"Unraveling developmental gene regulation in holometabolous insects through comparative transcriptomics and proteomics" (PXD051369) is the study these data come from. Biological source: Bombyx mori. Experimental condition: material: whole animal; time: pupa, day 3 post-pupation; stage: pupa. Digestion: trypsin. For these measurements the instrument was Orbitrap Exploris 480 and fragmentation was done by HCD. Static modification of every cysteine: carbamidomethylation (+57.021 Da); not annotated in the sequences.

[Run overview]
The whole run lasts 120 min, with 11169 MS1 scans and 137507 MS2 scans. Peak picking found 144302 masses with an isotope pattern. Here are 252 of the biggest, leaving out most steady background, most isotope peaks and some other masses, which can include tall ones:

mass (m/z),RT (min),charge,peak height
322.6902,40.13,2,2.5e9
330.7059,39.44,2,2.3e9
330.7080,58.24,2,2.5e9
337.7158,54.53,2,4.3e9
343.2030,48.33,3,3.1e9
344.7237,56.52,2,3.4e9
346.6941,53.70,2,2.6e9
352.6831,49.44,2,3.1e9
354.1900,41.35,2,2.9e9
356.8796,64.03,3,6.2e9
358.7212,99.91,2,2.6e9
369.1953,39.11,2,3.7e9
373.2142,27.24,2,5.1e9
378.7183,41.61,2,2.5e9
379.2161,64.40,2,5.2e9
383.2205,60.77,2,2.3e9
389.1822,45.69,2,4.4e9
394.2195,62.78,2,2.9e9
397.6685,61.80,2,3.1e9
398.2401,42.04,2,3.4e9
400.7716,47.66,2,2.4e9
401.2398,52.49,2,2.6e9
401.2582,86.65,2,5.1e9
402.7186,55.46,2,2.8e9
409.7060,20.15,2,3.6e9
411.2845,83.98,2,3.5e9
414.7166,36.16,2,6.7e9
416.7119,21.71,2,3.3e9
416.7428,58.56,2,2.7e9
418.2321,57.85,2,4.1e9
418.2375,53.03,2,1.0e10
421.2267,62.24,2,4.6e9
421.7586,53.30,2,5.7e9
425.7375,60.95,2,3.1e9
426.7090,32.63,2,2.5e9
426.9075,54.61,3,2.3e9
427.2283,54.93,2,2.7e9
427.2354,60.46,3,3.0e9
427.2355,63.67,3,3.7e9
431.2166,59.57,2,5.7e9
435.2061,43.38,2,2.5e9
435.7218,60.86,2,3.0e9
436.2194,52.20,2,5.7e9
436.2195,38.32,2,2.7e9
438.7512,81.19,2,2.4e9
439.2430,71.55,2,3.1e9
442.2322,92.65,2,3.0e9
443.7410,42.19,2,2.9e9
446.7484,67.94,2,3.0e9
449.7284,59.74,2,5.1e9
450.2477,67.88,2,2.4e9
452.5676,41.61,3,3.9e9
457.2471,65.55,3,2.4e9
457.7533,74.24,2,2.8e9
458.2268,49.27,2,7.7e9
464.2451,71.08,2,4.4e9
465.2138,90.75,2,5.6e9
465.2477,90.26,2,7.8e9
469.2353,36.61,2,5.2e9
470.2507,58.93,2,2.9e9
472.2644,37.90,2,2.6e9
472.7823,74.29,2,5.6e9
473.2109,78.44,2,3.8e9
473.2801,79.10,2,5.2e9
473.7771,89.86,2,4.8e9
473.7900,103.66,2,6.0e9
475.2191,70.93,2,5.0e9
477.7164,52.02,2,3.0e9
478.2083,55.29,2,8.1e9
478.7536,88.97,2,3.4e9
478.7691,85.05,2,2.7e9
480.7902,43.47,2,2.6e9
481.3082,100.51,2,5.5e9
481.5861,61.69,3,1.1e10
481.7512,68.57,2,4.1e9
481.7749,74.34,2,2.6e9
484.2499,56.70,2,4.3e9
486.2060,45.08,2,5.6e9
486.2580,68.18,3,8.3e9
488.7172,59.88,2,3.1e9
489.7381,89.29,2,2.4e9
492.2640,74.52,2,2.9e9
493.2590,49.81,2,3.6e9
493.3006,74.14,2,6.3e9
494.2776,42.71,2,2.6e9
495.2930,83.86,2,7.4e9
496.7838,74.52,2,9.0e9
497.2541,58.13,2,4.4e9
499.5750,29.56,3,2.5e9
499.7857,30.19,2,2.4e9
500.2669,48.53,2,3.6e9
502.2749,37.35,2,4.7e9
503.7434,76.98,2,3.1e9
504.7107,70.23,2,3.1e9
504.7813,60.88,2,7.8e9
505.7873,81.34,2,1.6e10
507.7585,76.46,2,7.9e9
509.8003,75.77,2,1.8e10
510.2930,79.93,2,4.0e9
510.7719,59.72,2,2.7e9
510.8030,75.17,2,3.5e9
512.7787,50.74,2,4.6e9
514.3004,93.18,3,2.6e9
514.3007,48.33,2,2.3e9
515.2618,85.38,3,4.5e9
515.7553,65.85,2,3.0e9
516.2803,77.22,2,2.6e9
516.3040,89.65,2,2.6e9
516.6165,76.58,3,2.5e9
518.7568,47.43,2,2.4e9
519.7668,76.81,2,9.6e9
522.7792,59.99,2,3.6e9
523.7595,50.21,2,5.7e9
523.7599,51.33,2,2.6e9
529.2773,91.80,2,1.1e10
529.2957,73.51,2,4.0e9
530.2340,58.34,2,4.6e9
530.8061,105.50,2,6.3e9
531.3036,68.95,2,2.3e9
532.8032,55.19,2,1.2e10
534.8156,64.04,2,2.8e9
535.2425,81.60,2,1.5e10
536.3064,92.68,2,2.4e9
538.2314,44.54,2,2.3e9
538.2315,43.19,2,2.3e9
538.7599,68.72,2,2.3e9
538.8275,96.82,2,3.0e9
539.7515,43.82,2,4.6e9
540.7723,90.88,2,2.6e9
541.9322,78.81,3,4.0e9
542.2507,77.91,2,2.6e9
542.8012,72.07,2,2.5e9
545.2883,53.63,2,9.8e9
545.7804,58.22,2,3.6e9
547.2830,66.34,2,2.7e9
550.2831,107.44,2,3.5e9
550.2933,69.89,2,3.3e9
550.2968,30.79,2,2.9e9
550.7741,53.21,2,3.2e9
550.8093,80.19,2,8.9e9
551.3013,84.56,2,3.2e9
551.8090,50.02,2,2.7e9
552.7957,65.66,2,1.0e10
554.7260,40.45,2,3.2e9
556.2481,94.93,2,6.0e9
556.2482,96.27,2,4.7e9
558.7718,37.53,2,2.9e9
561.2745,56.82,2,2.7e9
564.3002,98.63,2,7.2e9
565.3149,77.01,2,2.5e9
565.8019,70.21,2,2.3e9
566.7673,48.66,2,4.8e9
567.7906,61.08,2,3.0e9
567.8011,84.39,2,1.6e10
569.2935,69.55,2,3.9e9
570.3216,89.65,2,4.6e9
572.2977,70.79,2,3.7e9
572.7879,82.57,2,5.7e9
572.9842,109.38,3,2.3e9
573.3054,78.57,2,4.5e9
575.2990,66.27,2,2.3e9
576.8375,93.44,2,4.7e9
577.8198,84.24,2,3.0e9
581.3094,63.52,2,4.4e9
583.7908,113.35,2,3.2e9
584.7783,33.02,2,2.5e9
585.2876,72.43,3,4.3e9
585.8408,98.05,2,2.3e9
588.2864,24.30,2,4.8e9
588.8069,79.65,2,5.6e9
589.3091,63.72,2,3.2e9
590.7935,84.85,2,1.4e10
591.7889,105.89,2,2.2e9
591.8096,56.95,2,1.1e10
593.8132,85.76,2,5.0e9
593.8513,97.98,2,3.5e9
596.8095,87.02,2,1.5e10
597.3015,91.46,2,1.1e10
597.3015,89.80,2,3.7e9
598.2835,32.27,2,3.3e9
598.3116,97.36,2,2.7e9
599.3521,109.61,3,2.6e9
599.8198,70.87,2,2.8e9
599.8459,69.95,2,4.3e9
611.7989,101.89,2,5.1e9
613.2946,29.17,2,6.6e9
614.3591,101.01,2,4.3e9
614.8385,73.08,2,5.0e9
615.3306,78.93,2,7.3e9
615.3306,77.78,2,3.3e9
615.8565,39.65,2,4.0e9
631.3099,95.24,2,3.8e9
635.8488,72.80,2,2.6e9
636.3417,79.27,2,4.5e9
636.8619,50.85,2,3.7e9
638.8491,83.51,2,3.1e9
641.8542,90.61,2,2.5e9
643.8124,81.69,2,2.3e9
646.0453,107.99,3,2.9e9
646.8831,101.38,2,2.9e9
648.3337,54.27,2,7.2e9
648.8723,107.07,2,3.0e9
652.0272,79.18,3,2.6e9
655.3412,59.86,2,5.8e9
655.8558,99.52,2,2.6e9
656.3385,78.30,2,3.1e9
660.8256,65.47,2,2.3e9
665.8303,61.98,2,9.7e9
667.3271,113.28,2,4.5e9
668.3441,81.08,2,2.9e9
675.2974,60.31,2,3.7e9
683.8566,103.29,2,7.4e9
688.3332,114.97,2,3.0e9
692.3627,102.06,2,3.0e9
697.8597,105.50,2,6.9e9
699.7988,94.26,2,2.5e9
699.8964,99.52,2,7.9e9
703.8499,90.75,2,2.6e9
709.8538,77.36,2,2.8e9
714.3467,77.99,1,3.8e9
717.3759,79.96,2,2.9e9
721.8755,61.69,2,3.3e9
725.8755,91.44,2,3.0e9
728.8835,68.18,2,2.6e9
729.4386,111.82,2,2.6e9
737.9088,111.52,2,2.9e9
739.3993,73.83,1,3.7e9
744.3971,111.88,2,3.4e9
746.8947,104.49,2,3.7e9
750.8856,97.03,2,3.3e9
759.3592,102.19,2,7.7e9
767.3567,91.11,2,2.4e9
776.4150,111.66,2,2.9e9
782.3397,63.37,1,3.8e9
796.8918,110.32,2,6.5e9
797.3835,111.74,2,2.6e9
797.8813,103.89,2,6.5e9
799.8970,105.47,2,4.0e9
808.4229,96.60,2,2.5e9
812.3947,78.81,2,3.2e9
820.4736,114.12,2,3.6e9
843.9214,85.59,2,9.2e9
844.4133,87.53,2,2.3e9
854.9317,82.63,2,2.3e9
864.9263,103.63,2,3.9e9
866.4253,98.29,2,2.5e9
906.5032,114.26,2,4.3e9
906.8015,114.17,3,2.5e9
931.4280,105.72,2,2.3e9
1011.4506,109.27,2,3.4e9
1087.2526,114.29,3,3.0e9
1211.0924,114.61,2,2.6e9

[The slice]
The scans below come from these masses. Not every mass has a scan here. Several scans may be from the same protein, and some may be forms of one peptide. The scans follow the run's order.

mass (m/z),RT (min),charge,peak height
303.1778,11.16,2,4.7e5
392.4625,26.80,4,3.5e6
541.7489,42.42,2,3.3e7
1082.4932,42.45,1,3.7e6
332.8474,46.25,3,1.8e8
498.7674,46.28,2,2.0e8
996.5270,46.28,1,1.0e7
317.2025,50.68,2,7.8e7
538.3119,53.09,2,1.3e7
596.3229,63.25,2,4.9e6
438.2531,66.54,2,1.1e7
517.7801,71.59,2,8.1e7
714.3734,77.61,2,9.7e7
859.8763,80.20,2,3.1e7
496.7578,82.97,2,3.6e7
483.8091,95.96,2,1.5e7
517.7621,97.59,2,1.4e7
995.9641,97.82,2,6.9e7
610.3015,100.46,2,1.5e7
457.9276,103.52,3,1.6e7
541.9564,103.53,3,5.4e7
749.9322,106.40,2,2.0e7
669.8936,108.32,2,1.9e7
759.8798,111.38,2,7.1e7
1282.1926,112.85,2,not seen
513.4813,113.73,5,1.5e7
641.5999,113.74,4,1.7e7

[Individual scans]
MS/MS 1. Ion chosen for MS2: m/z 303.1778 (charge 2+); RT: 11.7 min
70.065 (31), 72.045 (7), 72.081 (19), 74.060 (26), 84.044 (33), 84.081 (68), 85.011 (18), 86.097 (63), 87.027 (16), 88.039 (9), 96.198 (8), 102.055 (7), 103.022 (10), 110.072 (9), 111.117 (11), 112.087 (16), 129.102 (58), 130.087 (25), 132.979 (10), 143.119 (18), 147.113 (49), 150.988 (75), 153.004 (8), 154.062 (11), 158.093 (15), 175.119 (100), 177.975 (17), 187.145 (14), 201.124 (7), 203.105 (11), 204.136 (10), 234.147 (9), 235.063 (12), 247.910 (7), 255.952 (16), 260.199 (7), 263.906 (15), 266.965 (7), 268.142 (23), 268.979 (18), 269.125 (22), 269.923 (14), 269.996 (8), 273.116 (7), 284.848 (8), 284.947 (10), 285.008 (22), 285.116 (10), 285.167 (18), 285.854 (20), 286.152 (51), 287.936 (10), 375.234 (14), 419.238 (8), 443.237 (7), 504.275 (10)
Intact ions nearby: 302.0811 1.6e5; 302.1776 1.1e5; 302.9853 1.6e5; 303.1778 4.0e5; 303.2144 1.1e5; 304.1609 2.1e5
Peak labels: nothing assigned
Interpretation: unknown

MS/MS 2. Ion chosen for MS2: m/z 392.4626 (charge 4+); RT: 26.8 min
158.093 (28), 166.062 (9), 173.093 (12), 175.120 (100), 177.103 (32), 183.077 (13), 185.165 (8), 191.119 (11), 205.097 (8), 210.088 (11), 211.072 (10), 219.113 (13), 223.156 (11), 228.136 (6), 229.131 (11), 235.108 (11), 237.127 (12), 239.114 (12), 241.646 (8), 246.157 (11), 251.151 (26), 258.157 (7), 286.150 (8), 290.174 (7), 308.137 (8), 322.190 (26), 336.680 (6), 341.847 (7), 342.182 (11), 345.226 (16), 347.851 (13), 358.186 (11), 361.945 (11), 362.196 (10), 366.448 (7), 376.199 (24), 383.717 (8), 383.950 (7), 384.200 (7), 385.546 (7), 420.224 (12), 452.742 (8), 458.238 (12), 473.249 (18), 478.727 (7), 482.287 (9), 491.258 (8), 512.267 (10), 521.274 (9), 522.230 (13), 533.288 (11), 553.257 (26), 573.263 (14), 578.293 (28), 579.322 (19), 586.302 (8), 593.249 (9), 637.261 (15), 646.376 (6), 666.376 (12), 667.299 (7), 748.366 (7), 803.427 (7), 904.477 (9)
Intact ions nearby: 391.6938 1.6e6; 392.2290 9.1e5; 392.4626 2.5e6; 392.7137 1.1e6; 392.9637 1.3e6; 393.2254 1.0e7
Peak labels: 175.12 (y1), 345.23 (y3), 482.29 (y4), 241.65 (y4++), 290.17 (y5++), 666.38 (y6), 803.43 (y7), 904.48 (y8), 452.74 (y8++), 521.27 (y9++), 347.85 (y9+++), 385.55 (y10+++), 512.27 (y9-H2O++), 158.09 (a2), 228.14 (int GAV)
Interpretation: NAGAVIHTHSPHAVR (high)

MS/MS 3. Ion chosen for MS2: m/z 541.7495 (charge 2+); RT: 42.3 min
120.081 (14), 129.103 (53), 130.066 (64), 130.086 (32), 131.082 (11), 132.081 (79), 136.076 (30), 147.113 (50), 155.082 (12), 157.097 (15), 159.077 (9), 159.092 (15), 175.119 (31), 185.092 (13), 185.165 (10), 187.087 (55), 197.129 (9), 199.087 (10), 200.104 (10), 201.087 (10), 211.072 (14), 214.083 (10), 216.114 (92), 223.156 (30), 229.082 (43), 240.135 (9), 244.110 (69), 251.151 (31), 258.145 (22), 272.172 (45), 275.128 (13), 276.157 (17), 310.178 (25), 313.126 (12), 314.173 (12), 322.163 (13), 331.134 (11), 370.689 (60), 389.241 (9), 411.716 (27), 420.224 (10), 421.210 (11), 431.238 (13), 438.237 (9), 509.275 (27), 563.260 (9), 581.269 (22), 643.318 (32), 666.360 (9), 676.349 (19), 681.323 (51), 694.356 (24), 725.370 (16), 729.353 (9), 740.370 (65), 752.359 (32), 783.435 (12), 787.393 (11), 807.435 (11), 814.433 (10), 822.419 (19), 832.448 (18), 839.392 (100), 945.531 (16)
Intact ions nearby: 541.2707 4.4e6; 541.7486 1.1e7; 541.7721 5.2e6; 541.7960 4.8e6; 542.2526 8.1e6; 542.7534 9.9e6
Peak labels: 147.11 (y1), 310.18 (y2), 438.24 (y3), 509.28 (y4), 681.32 (y6), 752.36 (y7), 839.39 (y8), 244.11 (b2), 129.10 (y1-H2O), 130.09 (y1-NH3), 420.22 (y3-H2O), 421.21 (y3-NH3), 216.11 (a2), 136.08 (immonium Y), 159.09 (immonium W)
Interpretation: GWSAGDAQYK (high)

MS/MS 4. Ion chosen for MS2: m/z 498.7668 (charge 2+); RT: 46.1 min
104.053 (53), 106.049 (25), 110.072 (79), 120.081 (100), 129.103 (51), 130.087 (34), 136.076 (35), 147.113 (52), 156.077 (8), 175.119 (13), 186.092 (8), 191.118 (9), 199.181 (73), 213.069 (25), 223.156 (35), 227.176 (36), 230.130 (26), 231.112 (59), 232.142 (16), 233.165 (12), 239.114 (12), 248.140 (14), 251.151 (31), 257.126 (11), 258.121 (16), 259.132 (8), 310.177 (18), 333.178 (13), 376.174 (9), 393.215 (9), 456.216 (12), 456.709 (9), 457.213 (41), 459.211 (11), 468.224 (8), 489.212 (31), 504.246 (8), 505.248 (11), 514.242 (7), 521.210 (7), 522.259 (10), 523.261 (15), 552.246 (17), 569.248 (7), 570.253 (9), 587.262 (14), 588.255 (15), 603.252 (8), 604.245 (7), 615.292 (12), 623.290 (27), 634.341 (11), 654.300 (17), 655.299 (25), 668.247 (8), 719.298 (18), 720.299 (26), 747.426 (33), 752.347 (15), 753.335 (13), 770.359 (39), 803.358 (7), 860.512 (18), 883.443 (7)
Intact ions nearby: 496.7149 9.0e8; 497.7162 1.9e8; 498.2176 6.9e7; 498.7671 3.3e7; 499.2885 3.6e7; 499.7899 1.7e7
Peak labels: 156.08 (y1), 257.13 (y2), 623.29 (y6), 770.36 (y7), 883.44 (y8), 227.18 (b2), 239.11 (y2-H2O), 376.17 (y3-H2O), 752.35 (y7-H2O), 199.18 (a2), 110.07 (immonium H), 120.08 (immonium F)
Interpretation: ILFAGTHTH (high)
Further peaks fit a co-eluting peptide: HLLSTLGEK (2+), giving 147.11 (y1), 251.15 (b2), 333.18 (y3), 634.34 (y6), 747.43 (y7), 860.51 (y8)

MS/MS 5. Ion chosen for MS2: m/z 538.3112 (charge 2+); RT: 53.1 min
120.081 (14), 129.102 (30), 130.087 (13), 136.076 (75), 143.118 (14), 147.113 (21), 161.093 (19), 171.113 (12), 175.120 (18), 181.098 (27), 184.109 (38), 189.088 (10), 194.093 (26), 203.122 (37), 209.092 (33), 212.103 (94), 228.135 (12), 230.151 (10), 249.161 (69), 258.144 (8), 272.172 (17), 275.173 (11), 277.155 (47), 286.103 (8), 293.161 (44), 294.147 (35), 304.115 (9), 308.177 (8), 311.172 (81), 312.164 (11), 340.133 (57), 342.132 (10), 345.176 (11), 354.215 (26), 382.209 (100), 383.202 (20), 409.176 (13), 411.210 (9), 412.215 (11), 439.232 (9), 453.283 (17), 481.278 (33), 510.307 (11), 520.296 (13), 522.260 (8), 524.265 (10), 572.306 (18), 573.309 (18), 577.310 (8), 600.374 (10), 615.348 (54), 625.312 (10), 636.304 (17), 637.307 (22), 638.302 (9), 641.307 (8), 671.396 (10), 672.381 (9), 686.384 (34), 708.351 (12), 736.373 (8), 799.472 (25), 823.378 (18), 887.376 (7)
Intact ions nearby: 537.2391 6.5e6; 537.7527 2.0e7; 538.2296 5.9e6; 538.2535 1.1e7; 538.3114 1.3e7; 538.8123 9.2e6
Peak labels: 147.11 (y1), 275.17 (y2), 615.35 (y6), 308.18 (y6++), 686.38 (y7), 799.47 (y8), 277.16 (b2), 129.10 (y1-H2O), 130.09 (y1-NH3), 258.14 (y2-NH3), 249.16 (a2), 136.08 (immonium Y)
Interpretation: IYIAPSGVQK (high)
Further peaks fit a co-eluting peptide: TSDM[+15.9949]TFMAR (2+), giving 175.12 (y1), 189.09 (b2), 304.12 (b3), 524.27 (y4), 625.31 (y5), 887.38 (y7)

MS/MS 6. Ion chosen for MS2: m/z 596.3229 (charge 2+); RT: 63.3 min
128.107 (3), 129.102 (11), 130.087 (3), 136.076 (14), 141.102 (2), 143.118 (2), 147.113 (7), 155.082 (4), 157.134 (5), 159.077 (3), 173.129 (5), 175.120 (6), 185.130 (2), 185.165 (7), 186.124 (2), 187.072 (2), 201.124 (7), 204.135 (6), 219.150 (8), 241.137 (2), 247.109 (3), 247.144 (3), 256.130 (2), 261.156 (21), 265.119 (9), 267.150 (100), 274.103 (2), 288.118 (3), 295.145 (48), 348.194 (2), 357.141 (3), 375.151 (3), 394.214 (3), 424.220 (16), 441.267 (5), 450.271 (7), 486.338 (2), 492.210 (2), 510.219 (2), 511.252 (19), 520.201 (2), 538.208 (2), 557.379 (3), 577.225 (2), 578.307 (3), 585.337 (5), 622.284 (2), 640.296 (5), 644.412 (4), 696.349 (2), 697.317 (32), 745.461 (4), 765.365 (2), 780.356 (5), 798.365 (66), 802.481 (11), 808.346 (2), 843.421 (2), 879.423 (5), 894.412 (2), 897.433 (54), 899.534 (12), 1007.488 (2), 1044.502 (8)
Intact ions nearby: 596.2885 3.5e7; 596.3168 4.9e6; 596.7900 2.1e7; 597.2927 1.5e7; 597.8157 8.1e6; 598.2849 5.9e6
Peak labels: 175.12 (y1), 486.34 (y4), 557.38 (y5), 644.41 (y6), 745.46 (y7), 802.48 (y8), 899.53 (y9), 450.27 (y9++), 441.27 (y9-H2O++), 265.12 (a2), 136.08 (immonium Y)
Interpretation: EYPGTSAVLVR (fairly high)

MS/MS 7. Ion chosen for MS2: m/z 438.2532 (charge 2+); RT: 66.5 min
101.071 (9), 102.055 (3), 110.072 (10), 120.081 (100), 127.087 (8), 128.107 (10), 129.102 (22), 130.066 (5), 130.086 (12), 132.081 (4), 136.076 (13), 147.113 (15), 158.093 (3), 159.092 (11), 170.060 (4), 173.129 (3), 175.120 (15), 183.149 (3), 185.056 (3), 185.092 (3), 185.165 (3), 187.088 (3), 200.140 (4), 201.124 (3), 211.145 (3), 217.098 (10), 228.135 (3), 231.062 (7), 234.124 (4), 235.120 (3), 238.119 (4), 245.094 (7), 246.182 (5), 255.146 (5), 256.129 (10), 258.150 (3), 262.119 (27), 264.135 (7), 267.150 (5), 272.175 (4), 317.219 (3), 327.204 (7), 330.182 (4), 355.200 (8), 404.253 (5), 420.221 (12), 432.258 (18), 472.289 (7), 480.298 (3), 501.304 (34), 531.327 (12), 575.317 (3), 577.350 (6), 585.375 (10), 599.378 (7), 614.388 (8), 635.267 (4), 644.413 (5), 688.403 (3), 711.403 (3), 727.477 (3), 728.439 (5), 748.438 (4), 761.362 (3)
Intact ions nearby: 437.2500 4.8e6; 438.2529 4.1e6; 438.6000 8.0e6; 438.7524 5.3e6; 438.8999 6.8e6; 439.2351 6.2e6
Peak labels: 147.11 (y1), 246.18 (y2), 317.22 (y3), 404.25 (y4), 501.30 (y5), 614.39 (y6), 728.44 (y7), 262.12 (b2), 129.10 (y1-H2O), 130.09 (y1-NH3), 711.40 (y7-NH3), 245.09 (b2-NH3), 234.12 (a2), 183.15 (int IP-CO), 185.09 (int PS), 200.14 (int NI-CO), 211.15 (int IP), 228.14 (int NI), 238.12 (int PSA-H2O), 256.13 (int PSA), 355.20 (int PSAV), 120.08 (immonium F)
Interpretation: FNIPSAVK (high)

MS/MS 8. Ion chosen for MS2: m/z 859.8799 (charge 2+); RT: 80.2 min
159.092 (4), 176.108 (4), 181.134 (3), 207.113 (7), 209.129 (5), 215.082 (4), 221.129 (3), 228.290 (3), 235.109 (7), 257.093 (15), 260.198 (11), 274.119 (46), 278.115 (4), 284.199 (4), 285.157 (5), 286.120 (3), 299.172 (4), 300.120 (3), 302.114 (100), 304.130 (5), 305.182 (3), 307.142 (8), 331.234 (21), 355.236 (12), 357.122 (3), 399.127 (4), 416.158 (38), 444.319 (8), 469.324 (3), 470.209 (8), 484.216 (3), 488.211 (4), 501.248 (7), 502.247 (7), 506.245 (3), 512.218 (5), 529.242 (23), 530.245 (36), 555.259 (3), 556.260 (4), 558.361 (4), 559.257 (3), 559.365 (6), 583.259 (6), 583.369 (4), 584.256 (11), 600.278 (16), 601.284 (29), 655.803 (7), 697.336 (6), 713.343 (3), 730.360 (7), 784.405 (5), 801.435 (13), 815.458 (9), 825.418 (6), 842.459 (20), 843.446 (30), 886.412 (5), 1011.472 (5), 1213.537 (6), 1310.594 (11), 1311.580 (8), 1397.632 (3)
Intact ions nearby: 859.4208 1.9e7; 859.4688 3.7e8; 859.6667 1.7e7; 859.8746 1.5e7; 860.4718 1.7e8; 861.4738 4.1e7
Peak labels: 307.14 (y2), 470.21 (y3), 697.34 (y5), 1011.47 (y7), 506.25 (y7++), 1213.54 (y9), 1310.59 (y10), 655.80 (y10++), 1397.63 (y11), 235.11 (b2), 304.13 (b3-H2O), 488.21 (b5-H2O), 207.11 (a2), 159.09 (immonium W)
Interpretation: FSSSPSDWQNLYCK (fairly high)

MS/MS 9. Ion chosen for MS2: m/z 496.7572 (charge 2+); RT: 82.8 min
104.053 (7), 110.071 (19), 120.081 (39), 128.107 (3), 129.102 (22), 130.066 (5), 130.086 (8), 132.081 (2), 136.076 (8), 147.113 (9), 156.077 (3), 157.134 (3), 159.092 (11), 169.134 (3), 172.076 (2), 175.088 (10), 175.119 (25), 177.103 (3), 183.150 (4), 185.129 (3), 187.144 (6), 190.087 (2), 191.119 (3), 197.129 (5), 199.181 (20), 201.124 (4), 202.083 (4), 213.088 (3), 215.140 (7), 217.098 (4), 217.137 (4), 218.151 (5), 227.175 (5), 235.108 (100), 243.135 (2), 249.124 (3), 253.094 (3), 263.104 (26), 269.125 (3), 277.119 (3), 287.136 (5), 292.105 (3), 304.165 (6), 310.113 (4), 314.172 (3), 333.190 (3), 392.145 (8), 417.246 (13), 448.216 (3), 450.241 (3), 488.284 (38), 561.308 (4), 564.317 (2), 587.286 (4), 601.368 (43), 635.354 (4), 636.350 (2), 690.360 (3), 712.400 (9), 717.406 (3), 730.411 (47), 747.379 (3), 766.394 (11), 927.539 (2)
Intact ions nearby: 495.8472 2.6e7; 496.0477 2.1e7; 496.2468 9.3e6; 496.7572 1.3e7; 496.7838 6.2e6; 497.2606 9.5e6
Peak labels: 175.12 (y1), 304.17 (y2), 417.25 (y3), 488.28 (y4), 601.37 (y5), 730.41 (y6), 263.10 (b2), 392.15 (b3), 287.14 (y2-NH3), 712.40 (y6-H2O), 235.11 (a2), 157.13 (int LA-CO), 185.13 (int LA), 215.14 (int EL-CO), 243.14 (int EL), 249.12 (int FE-CO), 277.12 (int FE), 314.17 (int ELA), 120.08 (immonium F)
Interpretation: DFELAIER (fairly high)

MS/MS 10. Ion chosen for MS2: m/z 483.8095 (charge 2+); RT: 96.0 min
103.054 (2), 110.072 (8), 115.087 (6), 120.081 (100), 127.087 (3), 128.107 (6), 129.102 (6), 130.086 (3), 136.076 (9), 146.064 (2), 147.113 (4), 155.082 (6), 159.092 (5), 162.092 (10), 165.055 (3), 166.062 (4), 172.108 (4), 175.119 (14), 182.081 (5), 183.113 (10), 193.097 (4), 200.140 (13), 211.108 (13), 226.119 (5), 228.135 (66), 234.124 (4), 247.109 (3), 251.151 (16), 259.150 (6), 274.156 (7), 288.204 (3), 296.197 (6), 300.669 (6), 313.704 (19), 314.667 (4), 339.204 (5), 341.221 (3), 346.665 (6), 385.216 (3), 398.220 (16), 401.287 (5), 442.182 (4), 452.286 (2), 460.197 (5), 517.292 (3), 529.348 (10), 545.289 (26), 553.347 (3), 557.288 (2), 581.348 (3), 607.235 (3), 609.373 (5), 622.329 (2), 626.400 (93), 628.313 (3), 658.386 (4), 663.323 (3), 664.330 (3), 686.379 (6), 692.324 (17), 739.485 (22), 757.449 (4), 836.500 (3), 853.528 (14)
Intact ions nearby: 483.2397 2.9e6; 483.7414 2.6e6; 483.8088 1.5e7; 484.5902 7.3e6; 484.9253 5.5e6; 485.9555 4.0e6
Peak labels: 175.12 (y1), 288.20 (y2), 401.29 (y3), 529.35 (y4), 626.40 (y5), 313.70 (y5++), 739.49 (y6), 853.53 (y7), 228.14 (b2), 341.22 (b3), 609.37 (y5-NH3), 836.50 (y7-NH3), 211.11 (b2-NH3), 200.14 (a2), 226.12 (int PQ), 339.20 (int LPQ), 452.29 (int LPQL)
Interpretation: LNLPQLLR (high)

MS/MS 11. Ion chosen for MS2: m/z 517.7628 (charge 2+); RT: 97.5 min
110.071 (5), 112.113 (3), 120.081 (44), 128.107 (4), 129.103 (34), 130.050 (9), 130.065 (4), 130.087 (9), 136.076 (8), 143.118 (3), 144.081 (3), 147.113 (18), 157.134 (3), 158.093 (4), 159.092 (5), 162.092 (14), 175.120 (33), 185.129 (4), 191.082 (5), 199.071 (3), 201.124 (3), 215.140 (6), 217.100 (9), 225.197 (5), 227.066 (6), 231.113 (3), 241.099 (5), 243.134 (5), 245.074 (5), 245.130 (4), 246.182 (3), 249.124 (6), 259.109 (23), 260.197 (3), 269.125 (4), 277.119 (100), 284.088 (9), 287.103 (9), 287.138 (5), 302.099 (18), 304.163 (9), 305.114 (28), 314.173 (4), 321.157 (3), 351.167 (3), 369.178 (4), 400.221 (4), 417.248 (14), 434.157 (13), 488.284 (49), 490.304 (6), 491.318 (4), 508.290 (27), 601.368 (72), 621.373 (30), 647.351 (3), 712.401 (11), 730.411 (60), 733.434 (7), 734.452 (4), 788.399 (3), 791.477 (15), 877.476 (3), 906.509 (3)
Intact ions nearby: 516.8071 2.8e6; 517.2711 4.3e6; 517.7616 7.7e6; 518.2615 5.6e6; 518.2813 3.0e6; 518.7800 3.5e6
Relative to scan 9, this peptide measures about 42.01 Da heavier. Recurring here: that scan's y1, y2, y3, y4, y5 and y6. Moved by the same mass: scan 9's b2 to 305.11, b3 to 434.16.
Peak labels: 175.12 (y1), 304.16 (y2), 417.25 (y3), 488.28 (y4), 601.37 (y5), 730.41 (y6), 877.48 (y7), 305.11 (b2), 434.16 (b3), 158.09 (y1-NH3), 287.14 (y2-NH3), 400.22 (y3-NH3), 712.40 (y6-H2O), 287.10 (b2-H2O), 130.05 (a1), 277.12 (a2), 157.13 (int LA-CO), 185.13 (int LA), 215.14 (int EL-CO), 243.13 (int EL), 314.17 (int ELA), 120.08 (immonium F)
Interpretation: [+42.0106]-DFELAIER (fairly high)

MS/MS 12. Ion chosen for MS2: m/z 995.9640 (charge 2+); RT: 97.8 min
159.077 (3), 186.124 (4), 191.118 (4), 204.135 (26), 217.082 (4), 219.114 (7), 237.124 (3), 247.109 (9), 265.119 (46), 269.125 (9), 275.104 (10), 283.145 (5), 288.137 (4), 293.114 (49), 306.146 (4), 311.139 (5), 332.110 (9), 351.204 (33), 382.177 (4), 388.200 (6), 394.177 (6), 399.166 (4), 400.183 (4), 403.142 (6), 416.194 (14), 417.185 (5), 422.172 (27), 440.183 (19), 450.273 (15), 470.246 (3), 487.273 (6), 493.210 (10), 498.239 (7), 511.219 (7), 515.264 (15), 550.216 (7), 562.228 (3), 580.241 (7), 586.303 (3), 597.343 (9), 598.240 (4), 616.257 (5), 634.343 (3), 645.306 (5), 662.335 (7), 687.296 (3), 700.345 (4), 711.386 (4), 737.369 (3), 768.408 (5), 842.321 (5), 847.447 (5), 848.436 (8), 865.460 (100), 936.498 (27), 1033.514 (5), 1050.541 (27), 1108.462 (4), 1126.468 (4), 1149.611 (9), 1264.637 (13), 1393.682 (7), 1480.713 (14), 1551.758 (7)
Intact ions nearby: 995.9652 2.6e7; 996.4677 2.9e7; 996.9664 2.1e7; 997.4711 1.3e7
Peak labels: 204.14 (y2), 351.20 (y3), 450.27 (y4), 597.34 (y5), 711.39 (y6), 768.41 (y7), 865.46 (y8), 936.50 (y9), 1050.54 (y10), 1149.61 (y11), 1264.64 (y12), 1393.68 (y13), 1480.71 (y14), 1551.76 (y15), 293.11 (b2), 440.18 (b3), 511.22 (b4), 842.32 (b7), 1126.47 (b10), 186.12 (y2-H2O), 848.44 (y8-NH3), 1033.51 (y10-NH3), 275.10 (b2-H2O), 422.17 (b3-H2O), 493.21 (b4-H2O), 580.24 (b5-H2O), 1108.46 (b10-H2O), 265.12 (a2), 159.08 (int AS), 191.12 (int FA-CO), 217.08 (int SE), 219.11 (int FA), 269.13 (int PGN), 283.15 (int YF-CO), 288.14 (int FAS-H2O), 306.15 (int FAS), 311.14 (int YF), 332.11 (int SED), 382.18 (int YFA), 400.18 (int DVNA), 416.19 (int PGNF), 515.26 (int PGNFV), 662.34 (int PGNFVF)
Interpretation: EYFASEDVNAPGNFVFGK (high)

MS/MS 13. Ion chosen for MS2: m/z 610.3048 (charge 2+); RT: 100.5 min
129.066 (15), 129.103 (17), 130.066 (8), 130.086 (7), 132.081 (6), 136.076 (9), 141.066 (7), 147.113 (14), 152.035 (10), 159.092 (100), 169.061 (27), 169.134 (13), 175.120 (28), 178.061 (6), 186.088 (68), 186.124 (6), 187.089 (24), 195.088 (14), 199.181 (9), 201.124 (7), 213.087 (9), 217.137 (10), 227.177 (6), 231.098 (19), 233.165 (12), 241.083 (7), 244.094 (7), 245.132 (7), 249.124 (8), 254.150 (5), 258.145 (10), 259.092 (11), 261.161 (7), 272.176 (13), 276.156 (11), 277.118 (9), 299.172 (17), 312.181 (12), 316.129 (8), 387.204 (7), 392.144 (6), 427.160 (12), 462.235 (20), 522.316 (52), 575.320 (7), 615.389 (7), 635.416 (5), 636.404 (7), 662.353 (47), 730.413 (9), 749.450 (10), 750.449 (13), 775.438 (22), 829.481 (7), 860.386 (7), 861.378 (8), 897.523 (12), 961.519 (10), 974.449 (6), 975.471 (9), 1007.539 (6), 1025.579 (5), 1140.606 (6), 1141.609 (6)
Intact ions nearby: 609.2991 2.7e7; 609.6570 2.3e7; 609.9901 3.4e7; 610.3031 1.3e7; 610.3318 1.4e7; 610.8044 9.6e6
Peak labels: 147.11 (y1), 276.16 (y2), 462.24 (y3), 575.32 (y4), 662.35 (y5), 775.44 (y6), 961.52 (y7), 259.09 (b2), 129.10 (y1-H2O), 130.09 (y1-NH3), 258.15 (y2-H2O), 241.08 (b2-H2O), 427.16 (b3-H2O), 231.10 (a2), 387.20 (int WIS), 159.09 (immonium W)
Interpretation: EEWISLWEK (high)

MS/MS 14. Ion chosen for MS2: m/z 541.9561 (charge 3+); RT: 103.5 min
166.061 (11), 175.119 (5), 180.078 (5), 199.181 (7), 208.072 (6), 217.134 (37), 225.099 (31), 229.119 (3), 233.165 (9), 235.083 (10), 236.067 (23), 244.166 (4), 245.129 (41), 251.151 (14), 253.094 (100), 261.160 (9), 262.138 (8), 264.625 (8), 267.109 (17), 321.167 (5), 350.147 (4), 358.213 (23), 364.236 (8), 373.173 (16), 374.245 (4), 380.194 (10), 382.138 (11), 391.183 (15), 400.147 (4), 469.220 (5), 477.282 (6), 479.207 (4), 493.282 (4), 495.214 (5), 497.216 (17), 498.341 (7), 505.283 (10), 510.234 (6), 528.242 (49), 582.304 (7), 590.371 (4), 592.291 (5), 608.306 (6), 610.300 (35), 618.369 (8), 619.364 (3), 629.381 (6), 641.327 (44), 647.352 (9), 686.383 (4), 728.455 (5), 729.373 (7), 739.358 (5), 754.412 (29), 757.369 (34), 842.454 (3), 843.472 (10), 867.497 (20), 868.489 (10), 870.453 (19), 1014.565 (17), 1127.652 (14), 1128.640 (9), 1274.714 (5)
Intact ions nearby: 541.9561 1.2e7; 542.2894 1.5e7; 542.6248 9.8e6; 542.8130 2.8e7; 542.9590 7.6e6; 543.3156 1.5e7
Peak labels: 262.14 (y2), 391.18 (y3), 528.24 (y4), 264.63 (y4++), 641.33 (y5), 321.17 (y5++), 754.41 (y6), 867.50 (y7), 1014.57 (y8), 1127.65 (y9), 1274.71 (y10), 686.38 (y11++), 253.09 (b2), 350.15 (b3), 497.22 (b4), 610.30 (b5), 757.37 (b6), 870.45 (b7), 373.17 (y3-H2O), 510.23 (y4-H2O), 235.08 (b2-H2O), 479.21 (b4-H2O), 592.29 (b5-H2O), 739.36 (b6-H2O), 225.10 (a2), 469.22 (a4), 582.30 (a5), 729.37 (a6), 842.45 (a7), 217.13 (int PF-CO), 233.17 (int FL-CO), 245.13 (int PF), 251.15 (int LH), 261.16 (int FL), 267.11 (int HE), 358.21 (int PFL), 364.24 (int ILH), 374.25 (int LFL), 380.19 (int LHE), 382.14 (int HED), 493.28 (int ILHE), 505.28 (int PFLF), 618.37 (int PFLFL)
Interpretation: DHPFLFLILHEDK (high)

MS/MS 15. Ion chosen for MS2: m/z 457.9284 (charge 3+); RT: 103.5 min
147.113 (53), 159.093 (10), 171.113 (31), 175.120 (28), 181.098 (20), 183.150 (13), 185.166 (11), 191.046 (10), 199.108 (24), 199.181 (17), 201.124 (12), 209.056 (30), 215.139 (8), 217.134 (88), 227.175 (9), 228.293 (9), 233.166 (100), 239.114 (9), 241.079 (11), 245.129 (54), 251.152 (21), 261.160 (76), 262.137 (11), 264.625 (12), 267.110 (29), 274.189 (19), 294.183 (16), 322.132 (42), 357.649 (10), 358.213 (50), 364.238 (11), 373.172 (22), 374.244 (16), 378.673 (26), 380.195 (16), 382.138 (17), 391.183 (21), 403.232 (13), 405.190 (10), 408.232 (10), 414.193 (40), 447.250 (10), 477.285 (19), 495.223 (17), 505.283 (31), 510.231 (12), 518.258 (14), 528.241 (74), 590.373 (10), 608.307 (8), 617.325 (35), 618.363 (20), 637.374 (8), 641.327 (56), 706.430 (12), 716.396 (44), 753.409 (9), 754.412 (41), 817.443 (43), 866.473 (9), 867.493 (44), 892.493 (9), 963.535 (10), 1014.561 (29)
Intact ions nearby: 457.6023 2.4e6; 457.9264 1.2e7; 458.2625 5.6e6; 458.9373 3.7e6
Compared with scan 14, the neutral mass is about 252.08 Da lighter. The two peak together, so the shorter may have broken off the longer in the ion source. Shared peaks include scan 14's y2, y3, y4, y4++, y5, y6, y7 and y8. Shifted by that mass: that scan's b4 to 245.13 (b2 here), b5 to 358.21 (b3 here), b6 to 505.28 (b4 here), b7 to 618.36 (b5 here).
Peak labels: 147.11 (y1), 262.14 (y2), 391.18 (y3), 528.24 (y4), 264.63 (y4++), 641.33 (y5), 754.41 (y6), 867.49 (y7), 1014.56 (y8), 245.13 (b2), 358.21 (b3), 505.28 (b4), 618.36 (b5), 373.17 (y3-H2O), 510.23 (y4-H2O), 217.13 (a2), 477.29 (a4), 590.37 (a5), 374.24 (int LFL), 380.20 (int LHE), 382.14 (int HED), 408.23 (int FLF), 495.22 (int LHED)
Interpretation: PFLFLILHEDK (high)

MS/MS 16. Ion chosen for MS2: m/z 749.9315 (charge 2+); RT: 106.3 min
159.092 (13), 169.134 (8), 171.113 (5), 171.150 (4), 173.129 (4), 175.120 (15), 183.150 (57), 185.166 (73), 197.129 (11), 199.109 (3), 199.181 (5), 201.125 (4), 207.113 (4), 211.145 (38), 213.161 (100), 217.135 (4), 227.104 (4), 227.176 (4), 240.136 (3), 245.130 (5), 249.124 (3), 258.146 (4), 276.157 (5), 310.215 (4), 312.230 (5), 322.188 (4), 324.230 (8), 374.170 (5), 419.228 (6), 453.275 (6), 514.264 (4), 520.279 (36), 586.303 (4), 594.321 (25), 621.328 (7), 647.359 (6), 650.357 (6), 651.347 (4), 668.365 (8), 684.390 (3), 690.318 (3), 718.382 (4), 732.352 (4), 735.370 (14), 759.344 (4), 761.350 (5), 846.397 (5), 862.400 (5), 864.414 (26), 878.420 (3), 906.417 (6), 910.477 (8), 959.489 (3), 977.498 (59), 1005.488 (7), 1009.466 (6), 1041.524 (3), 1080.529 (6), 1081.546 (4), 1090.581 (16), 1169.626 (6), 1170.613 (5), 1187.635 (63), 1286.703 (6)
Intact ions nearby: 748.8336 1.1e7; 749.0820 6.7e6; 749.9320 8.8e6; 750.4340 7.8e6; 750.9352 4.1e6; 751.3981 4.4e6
Peak labels: 276.16 (y2), 520.28 (y4), 621.33 (y5), 735.37 (y6), 864.41 (y7), 977.50 (y8), 1090.58 (y9), 1187.64 (y10), 594.32 (y10++), 1286.70 (y11), 213.16 (b2), 312.23 (b3), 258.15 (y2-H2O), 846.40 (y7-H2O), 959.49 (y8-H2O), 1169.63 (y10-H2O), 1170.61 (y10-NH3), 684.39 (y12-H2O++), 185.17 (a2), 169.13 (int VP-CO), 171.11 (int TP-CO), 183.15 (int PI-CO), 197.13 (int VP), 199.11 (int TP), 199.18 (int II-CO), 211.15 (int PI), 217.14 (int PF-CO), 227.18 (int II), 245.13 (int PF), 310.22 (int VPI), 324.23 (int PII), 374.17 (int PFE), 453.28 (int PIIE), 668.37 (int PIIENT)
Interpretation: LVVPIIENTPFEK (high)

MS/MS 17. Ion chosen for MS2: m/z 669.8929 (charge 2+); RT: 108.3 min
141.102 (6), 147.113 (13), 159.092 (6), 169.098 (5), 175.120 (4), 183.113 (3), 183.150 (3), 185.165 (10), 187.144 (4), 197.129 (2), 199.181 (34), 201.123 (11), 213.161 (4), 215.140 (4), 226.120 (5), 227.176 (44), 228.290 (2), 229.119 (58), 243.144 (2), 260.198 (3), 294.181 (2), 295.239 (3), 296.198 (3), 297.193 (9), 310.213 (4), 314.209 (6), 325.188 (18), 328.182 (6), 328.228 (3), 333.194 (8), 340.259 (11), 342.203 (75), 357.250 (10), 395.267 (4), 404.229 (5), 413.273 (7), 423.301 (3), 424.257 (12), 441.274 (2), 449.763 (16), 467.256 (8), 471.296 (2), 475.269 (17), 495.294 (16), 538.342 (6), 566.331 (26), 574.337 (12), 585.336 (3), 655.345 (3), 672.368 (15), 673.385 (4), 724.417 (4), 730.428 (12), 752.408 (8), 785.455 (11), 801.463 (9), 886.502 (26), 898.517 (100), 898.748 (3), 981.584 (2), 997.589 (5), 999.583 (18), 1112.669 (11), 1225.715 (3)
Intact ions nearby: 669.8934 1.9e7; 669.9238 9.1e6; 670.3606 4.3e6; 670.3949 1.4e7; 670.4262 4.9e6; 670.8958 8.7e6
Peak labels: 147.11 (y1), 333.19 (y2), 404.23 (y3), 475.27 (y4), 574.34 (y5), 730.43 (y7), 801.46 (y8), 898.52 (y9), 449.76 (y9++), 997.59 (y10), 229.12 (b2), 342.20 (b3), 441.27 (b4), 201.12 (a2), 314.21 (a3), 141.10 (int PA-CO), 169.10 (int PA), 185.17 (int LV-CO), 197.13 (int VP), 213.16 (int LV), 226.12 (int PAG), 310.21 (int LVP), 325.19 (int VPAG), 424.26 (int PAGVV), 495.29 (int PAGVVA), 159.09 (immonium W)
Interpretation: IDLVPAGVVAAWK (high)

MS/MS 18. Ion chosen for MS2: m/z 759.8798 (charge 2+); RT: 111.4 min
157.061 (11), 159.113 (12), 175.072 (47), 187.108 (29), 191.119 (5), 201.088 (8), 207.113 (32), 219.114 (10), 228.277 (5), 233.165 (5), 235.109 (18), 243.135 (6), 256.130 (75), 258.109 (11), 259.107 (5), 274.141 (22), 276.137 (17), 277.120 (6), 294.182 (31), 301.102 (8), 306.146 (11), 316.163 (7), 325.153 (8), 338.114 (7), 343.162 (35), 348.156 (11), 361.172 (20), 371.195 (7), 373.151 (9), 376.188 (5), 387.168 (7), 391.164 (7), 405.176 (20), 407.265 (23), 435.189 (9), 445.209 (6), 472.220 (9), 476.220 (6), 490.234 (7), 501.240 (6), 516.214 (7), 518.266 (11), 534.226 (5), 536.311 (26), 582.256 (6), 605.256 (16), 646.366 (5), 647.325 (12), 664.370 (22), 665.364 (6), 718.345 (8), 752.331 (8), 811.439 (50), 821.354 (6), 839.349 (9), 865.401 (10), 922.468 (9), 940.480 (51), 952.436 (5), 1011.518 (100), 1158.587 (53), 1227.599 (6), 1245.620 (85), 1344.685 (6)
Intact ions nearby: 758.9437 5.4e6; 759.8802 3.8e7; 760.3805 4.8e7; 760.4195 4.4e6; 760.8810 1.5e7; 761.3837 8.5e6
Peak labels: 294.18 (y2), 407.27 (y3), 536.31 (y4), 664.37 (y5), 811.44 (y6), 940.48 (y7), 1011.52 (y8), 1158.59 (y9), 1245.62 (y10), 1344.69 (y11), 175.07 (b2), 274.14 (b3), 361.17 (b4), 922.47 (y7-H2O), 1227.60 (y10-H2O), 157.06 (b2-H2O), 256.13 (b3-H2O), 343.16 (b4-H2O), 490.23 (b5-H2O), 159.11 (int SV-CO), 187.11 (int SV), 191.12 (int FA-CO), 201.09 (int AE), 207.11 (int SF-CO), 219.11 (int FA), 235.11 (int SF), 243.14 (int EL), 258.11 (int QE), 259.11 (int EF-H2O), 276.14 (int FQ), 277.12 (int EF), 306.15 (int SFA), 348.16 (int FAE), 371.20 (int QEL), 387.17 (int EFQ-H2O), 405.18 (int EFQ), 435.19 (int SFAE), 518.27 (int FQEL)
Interpretation: SSVSFAEFQELFK (high)

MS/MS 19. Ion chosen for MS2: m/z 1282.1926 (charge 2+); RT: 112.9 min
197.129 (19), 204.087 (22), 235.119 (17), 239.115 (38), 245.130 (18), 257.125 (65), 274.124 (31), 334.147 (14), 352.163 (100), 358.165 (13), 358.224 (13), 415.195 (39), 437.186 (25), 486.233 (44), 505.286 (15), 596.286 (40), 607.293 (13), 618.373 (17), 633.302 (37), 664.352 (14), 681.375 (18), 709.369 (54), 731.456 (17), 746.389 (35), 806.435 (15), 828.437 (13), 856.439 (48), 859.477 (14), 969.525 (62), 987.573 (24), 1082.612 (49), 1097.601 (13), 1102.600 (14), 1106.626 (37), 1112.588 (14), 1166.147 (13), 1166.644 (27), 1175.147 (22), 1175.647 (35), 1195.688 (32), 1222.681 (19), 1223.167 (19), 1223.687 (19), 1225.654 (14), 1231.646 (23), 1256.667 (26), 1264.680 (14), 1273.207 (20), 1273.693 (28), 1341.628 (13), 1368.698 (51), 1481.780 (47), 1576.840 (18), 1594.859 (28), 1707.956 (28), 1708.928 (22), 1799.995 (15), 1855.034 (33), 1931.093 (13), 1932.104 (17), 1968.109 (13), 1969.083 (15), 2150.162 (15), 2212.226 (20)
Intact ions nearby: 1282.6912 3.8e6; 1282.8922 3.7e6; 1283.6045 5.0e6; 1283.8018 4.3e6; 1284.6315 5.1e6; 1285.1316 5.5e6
Peak labels: 257.13 (y2), 415.20 (y4), 486.23 (y5), 633.30 (y6), 746.39 (y7), 859.48 (y8), 987.57 (y9), 1102.60 (y10), 1231.65 (y11), 1368.70 (y12), 1481.78 (y13), 1594.86 (y14), 1707.96 (y15), 1855.03 (y16), 1968.11 (y17), 2212.23 (y19), 1106.63 (y19++), 1175.15 (y20++), 352.16 (b3), 596.29 (b5), 709.37 (b6), 856.44 (b7), 969.53 (b8), 1082.61 (b9), 1195.69 (b10), 1576.84 (b13), 1931.09 (b16), 1222.68 (b21++), 239.12 (y2-H2O), 1097.60 (y19-H2O++), 1166.15 (y20-H2O++), 1166.64 (y20-NH3++), 1800.00 (b15-H2O), 681.38 (a6), 1273.21 (prec-H2O++), 1273.69 (prec-NH3++), 235.12 (int HP), 245.13 (int PF), 505.29 (int PFLF), 618.37 (int PFLFL), 731.46 (int PFLFLI), 1175.65 (y20++ isotope), 1932.10 (b16 isotope)
Interpretation: VDHPFLFLILHEDKILFAGTHT (high)

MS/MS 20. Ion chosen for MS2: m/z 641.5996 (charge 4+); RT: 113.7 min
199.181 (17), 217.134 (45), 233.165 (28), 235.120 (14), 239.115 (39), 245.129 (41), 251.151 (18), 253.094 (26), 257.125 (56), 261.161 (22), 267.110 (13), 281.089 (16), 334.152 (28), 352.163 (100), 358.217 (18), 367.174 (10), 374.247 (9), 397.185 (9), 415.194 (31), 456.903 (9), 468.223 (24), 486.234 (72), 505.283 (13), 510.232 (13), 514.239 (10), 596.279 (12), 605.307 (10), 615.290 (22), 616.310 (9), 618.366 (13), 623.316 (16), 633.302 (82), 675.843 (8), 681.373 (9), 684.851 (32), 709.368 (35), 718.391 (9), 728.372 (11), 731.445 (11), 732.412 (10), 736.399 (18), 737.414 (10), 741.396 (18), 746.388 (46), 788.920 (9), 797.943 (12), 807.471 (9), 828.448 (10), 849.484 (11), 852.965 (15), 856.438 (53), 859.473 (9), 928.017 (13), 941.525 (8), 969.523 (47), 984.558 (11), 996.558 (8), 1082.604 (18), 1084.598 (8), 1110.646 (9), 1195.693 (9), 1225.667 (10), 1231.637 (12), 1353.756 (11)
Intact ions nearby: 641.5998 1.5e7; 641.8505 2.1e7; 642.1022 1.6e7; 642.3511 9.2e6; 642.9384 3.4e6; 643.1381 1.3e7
The same neutral mass as scan 19, in a different charge state. Shared peaks include that scan's b10, y2, y4, y5, y6, y7, y8 and y11.
Peak labels: 257.13 (y2), 415.19 (y4), 486.23 (y5), 633.30 (y6), 746.39 (y7), 859.47 (y8), 1231.64 (y11), 684.85 (y12++), 456.90 (y12+++), 741.40 (y13++), 797.94 (y14++), 928.02 (y16++), 984.56 (y17++), 352.16 (b3), 596.28 (b5), 709.37 (b6), 856.44 (b7), 969.52 (b8), 1082.60 (b9), 1195.69 (b10), 788.92 (b13++), 852.97 (b14++), 239.12 (y2-H2O), 397.19 (y4-H2O), 468.22 (y5-H2O), 615.29 (y6-H2O), 728.37 (y7-H2O), 1084.60 (y10-H2O), 675.84 (y12-H2O++), 334.15 (b3-H2O), 681.37 (a6), 828.45 (a7), 941.53 (a8), 217.13 (int PF-CO), 233.17 (int FL-CO), 235.12 (int HP), 245.13 (int PF), 251.15 (int LH), 253.09 (int DH), 261.16 (int FL), 267.11 (int HE), 367.17 (int AGTH), 374.25 (int LFL), 505.28 (int PFLF), 510.23 (int HEDK), 618.37 (int PFLFL)
Interpretation: VDHPFLFLILHEDKILFAGTHT (high)

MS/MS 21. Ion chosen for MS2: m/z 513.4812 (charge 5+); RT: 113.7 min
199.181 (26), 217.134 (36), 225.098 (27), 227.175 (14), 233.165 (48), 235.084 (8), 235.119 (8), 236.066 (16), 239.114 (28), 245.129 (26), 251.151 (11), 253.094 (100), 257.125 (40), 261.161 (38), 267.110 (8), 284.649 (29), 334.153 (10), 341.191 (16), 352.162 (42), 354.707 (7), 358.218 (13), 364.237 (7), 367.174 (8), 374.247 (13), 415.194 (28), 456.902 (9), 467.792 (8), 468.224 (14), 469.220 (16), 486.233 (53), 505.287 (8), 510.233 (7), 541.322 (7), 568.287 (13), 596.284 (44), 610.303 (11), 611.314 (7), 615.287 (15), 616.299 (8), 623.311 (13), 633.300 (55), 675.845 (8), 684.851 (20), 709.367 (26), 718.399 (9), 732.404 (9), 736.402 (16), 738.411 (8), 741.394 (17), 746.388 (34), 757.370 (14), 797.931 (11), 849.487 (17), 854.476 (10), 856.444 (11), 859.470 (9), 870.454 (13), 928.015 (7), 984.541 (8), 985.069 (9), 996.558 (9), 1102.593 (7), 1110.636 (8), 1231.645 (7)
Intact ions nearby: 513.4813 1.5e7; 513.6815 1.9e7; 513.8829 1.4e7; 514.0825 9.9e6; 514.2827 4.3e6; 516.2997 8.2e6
The same neutral mass as scan 20, in a different charge state and at about the same time. Recurring here: that scan's y7, y8, y11, y12++, y12+++, y13++, y14++ and y16++.
Peak labels: 257.13 (y2), 415.19 (y4), 486.23 (y5), 633.30 (y6), 746.39 (y7), 859.47 (y8), 1102.59 (y10), 1231.65 (y11), 684.85 (y12++), 456.90 (y12+++), 741.39 (y13++), 797.93 (y14++), 854.48 (y15++), 928.02 (y16++), 352.16 (b3), 596.28 (b5), 709.37 (b6), 856.44 (b7), 239.11 (y2-H2O), 468.22 (y5-H2O), 615.29 (y6-H2O), 675.85 (y12-H2O++), 334.15 (b3-H2O), 568.29 (a5), 199.18 (int LI-CO), 217.13 (int PF-CO), 225.10 (int DH-CO), 227.18 (int LI), 233.17 (int FL-CO), 235.12 (int HP), 245.13 (int PF), 251.15 (int LH), 253.09 (int DH), 261.16 (int FL), 267.11 (int HE), 364.24 (int ILH), 367.17 (int AGTH), 374.25 (int LFL), 510.23 (int HEDK)
Interpretation: VDHPFLFLILHEDKILFAGTHT (high)

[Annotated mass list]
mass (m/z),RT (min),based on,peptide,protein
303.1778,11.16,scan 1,unknown,-
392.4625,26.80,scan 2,NAGAVIHTHSPHAVR,Probable methylthioribulose-1-phosphate dehydratase (A0A8R2AFV3)
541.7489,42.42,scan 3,GWSAGDAQYK,EF-hand domain-containing protein (A0A8R1WMR1)
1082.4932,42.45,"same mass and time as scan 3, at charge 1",GWSAGDAQYK,EF-hand domain-containing protein (A0A8R1WMR1)
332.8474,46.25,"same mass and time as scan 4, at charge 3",ILFAGTHTH,Chymotrypsin inhibitor CI-8A (Q967V9)
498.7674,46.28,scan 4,ILFAGTHTH,Chymotrypsin inhibitor CI-8A (Q967V9)
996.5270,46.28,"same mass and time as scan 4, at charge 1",ILFAGTHTH,Chymotrypsin inhibitor CI-8A (Q967V9)
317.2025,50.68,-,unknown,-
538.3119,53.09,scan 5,IYIAPSGVQK,Probable methylthioribulose-1-phosphate dehydratase (A0A8R2AFV3)
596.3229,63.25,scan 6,EYPGTSAVLVR,Probable methylthioribulose-1-phosphate dehydratase (A0A8R2AFV3)
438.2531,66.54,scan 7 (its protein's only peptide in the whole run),FNIPSAVK,2-phosphoxylose phosphatase 1 (A0A8R1WJP9) (rests on one peptide)
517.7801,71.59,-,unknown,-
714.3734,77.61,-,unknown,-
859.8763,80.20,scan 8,FSSSPSDWQNLYCK,EF-hand domain-containing protein (A0A8R1WMR1)
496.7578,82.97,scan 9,DFELAIER,EF-hand domain-containing protein (A0A8R1WMR1)
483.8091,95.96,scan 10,LNLPQLLR,Guanine nucleotide-binding protein-like 1 (A0A8R2LXV7)
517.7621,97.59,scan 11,[+42.0106]-DFELAIER,EF-hand domain-containing protein (A0A8R1WMR1)
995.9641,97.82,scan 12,EYFASEDVNAPGNFVFGK,EF-hand domain-containing protein (A0A8R1WMR1)
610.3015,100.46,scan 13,EEWISLWEK,EF-hand domain-containing protein (A0A8R1WMR1)
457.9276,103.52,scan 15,PFLFLILHEDK,Chymotrypsin inhibitor CI-8A (Q967V9)
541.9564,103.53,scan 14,DHPFLFLILHEDK,Chymotrypsin inhibitor CI-8A (Q967V9)
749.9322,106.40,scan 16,LVVPIIENTPFEK,Probable methylthioribulose-1-phosphate dehydratase (A0A8R2AFV3)
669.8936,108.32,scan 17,IDLVPAGVVAAWK,Guanine nucleotide-binding protein-like 1 (A0A8R2LXV7)
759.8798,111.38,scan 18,SSVSFAEFQELFK,EF-hand domain-containing protein (A0A8R1WMR1)
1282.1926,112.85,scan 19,VDHPFLFLILHEDKILFAGTHT,Chymotrypsin inhibitor CI-8A (Q967V9)
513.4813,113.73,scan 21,VDHPFLFLILHEDKILFAGTHT,Chymotrypsin inhibitor CI-8A (Q967V9)
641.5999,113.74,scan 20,VDHPFLFLILHEDKILFAGTHT,Chymotrypsin inhibitor CI-8A (Q967V9)

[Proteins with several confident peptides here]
- Scans 2, 5, 6 and 16: 4 peptides of Probable methylthioribulose-1-phosphate dehydratase (101745355, A0A8R2AFV3). These scans cover residues 41-50, 94-108, 143-155 and 167-177 of its 229 residues.
- Scans 3, 8, 9, 11, 12, 13 and 18: 6 peptides of EF-hand domain-containing protein (A0A8R1WMR1). These scans cover residues 30-37, 43-52, 79-101 and 146-176 of its 179 residues.
- Scans 4, 14, 15, 19, 20 and 21: 4 peptides of Chymotrypsin inhibitor CI-8A (Q967V9). These scans cover residues 373-395 of its 395 residues.
- Scans 10 and 17: 2 peptides of Guanine nucleotide-binding protein-like 1 (A0A8R2LXV7). These scans cover residues 203-215 and 416-423 of its 557 residues.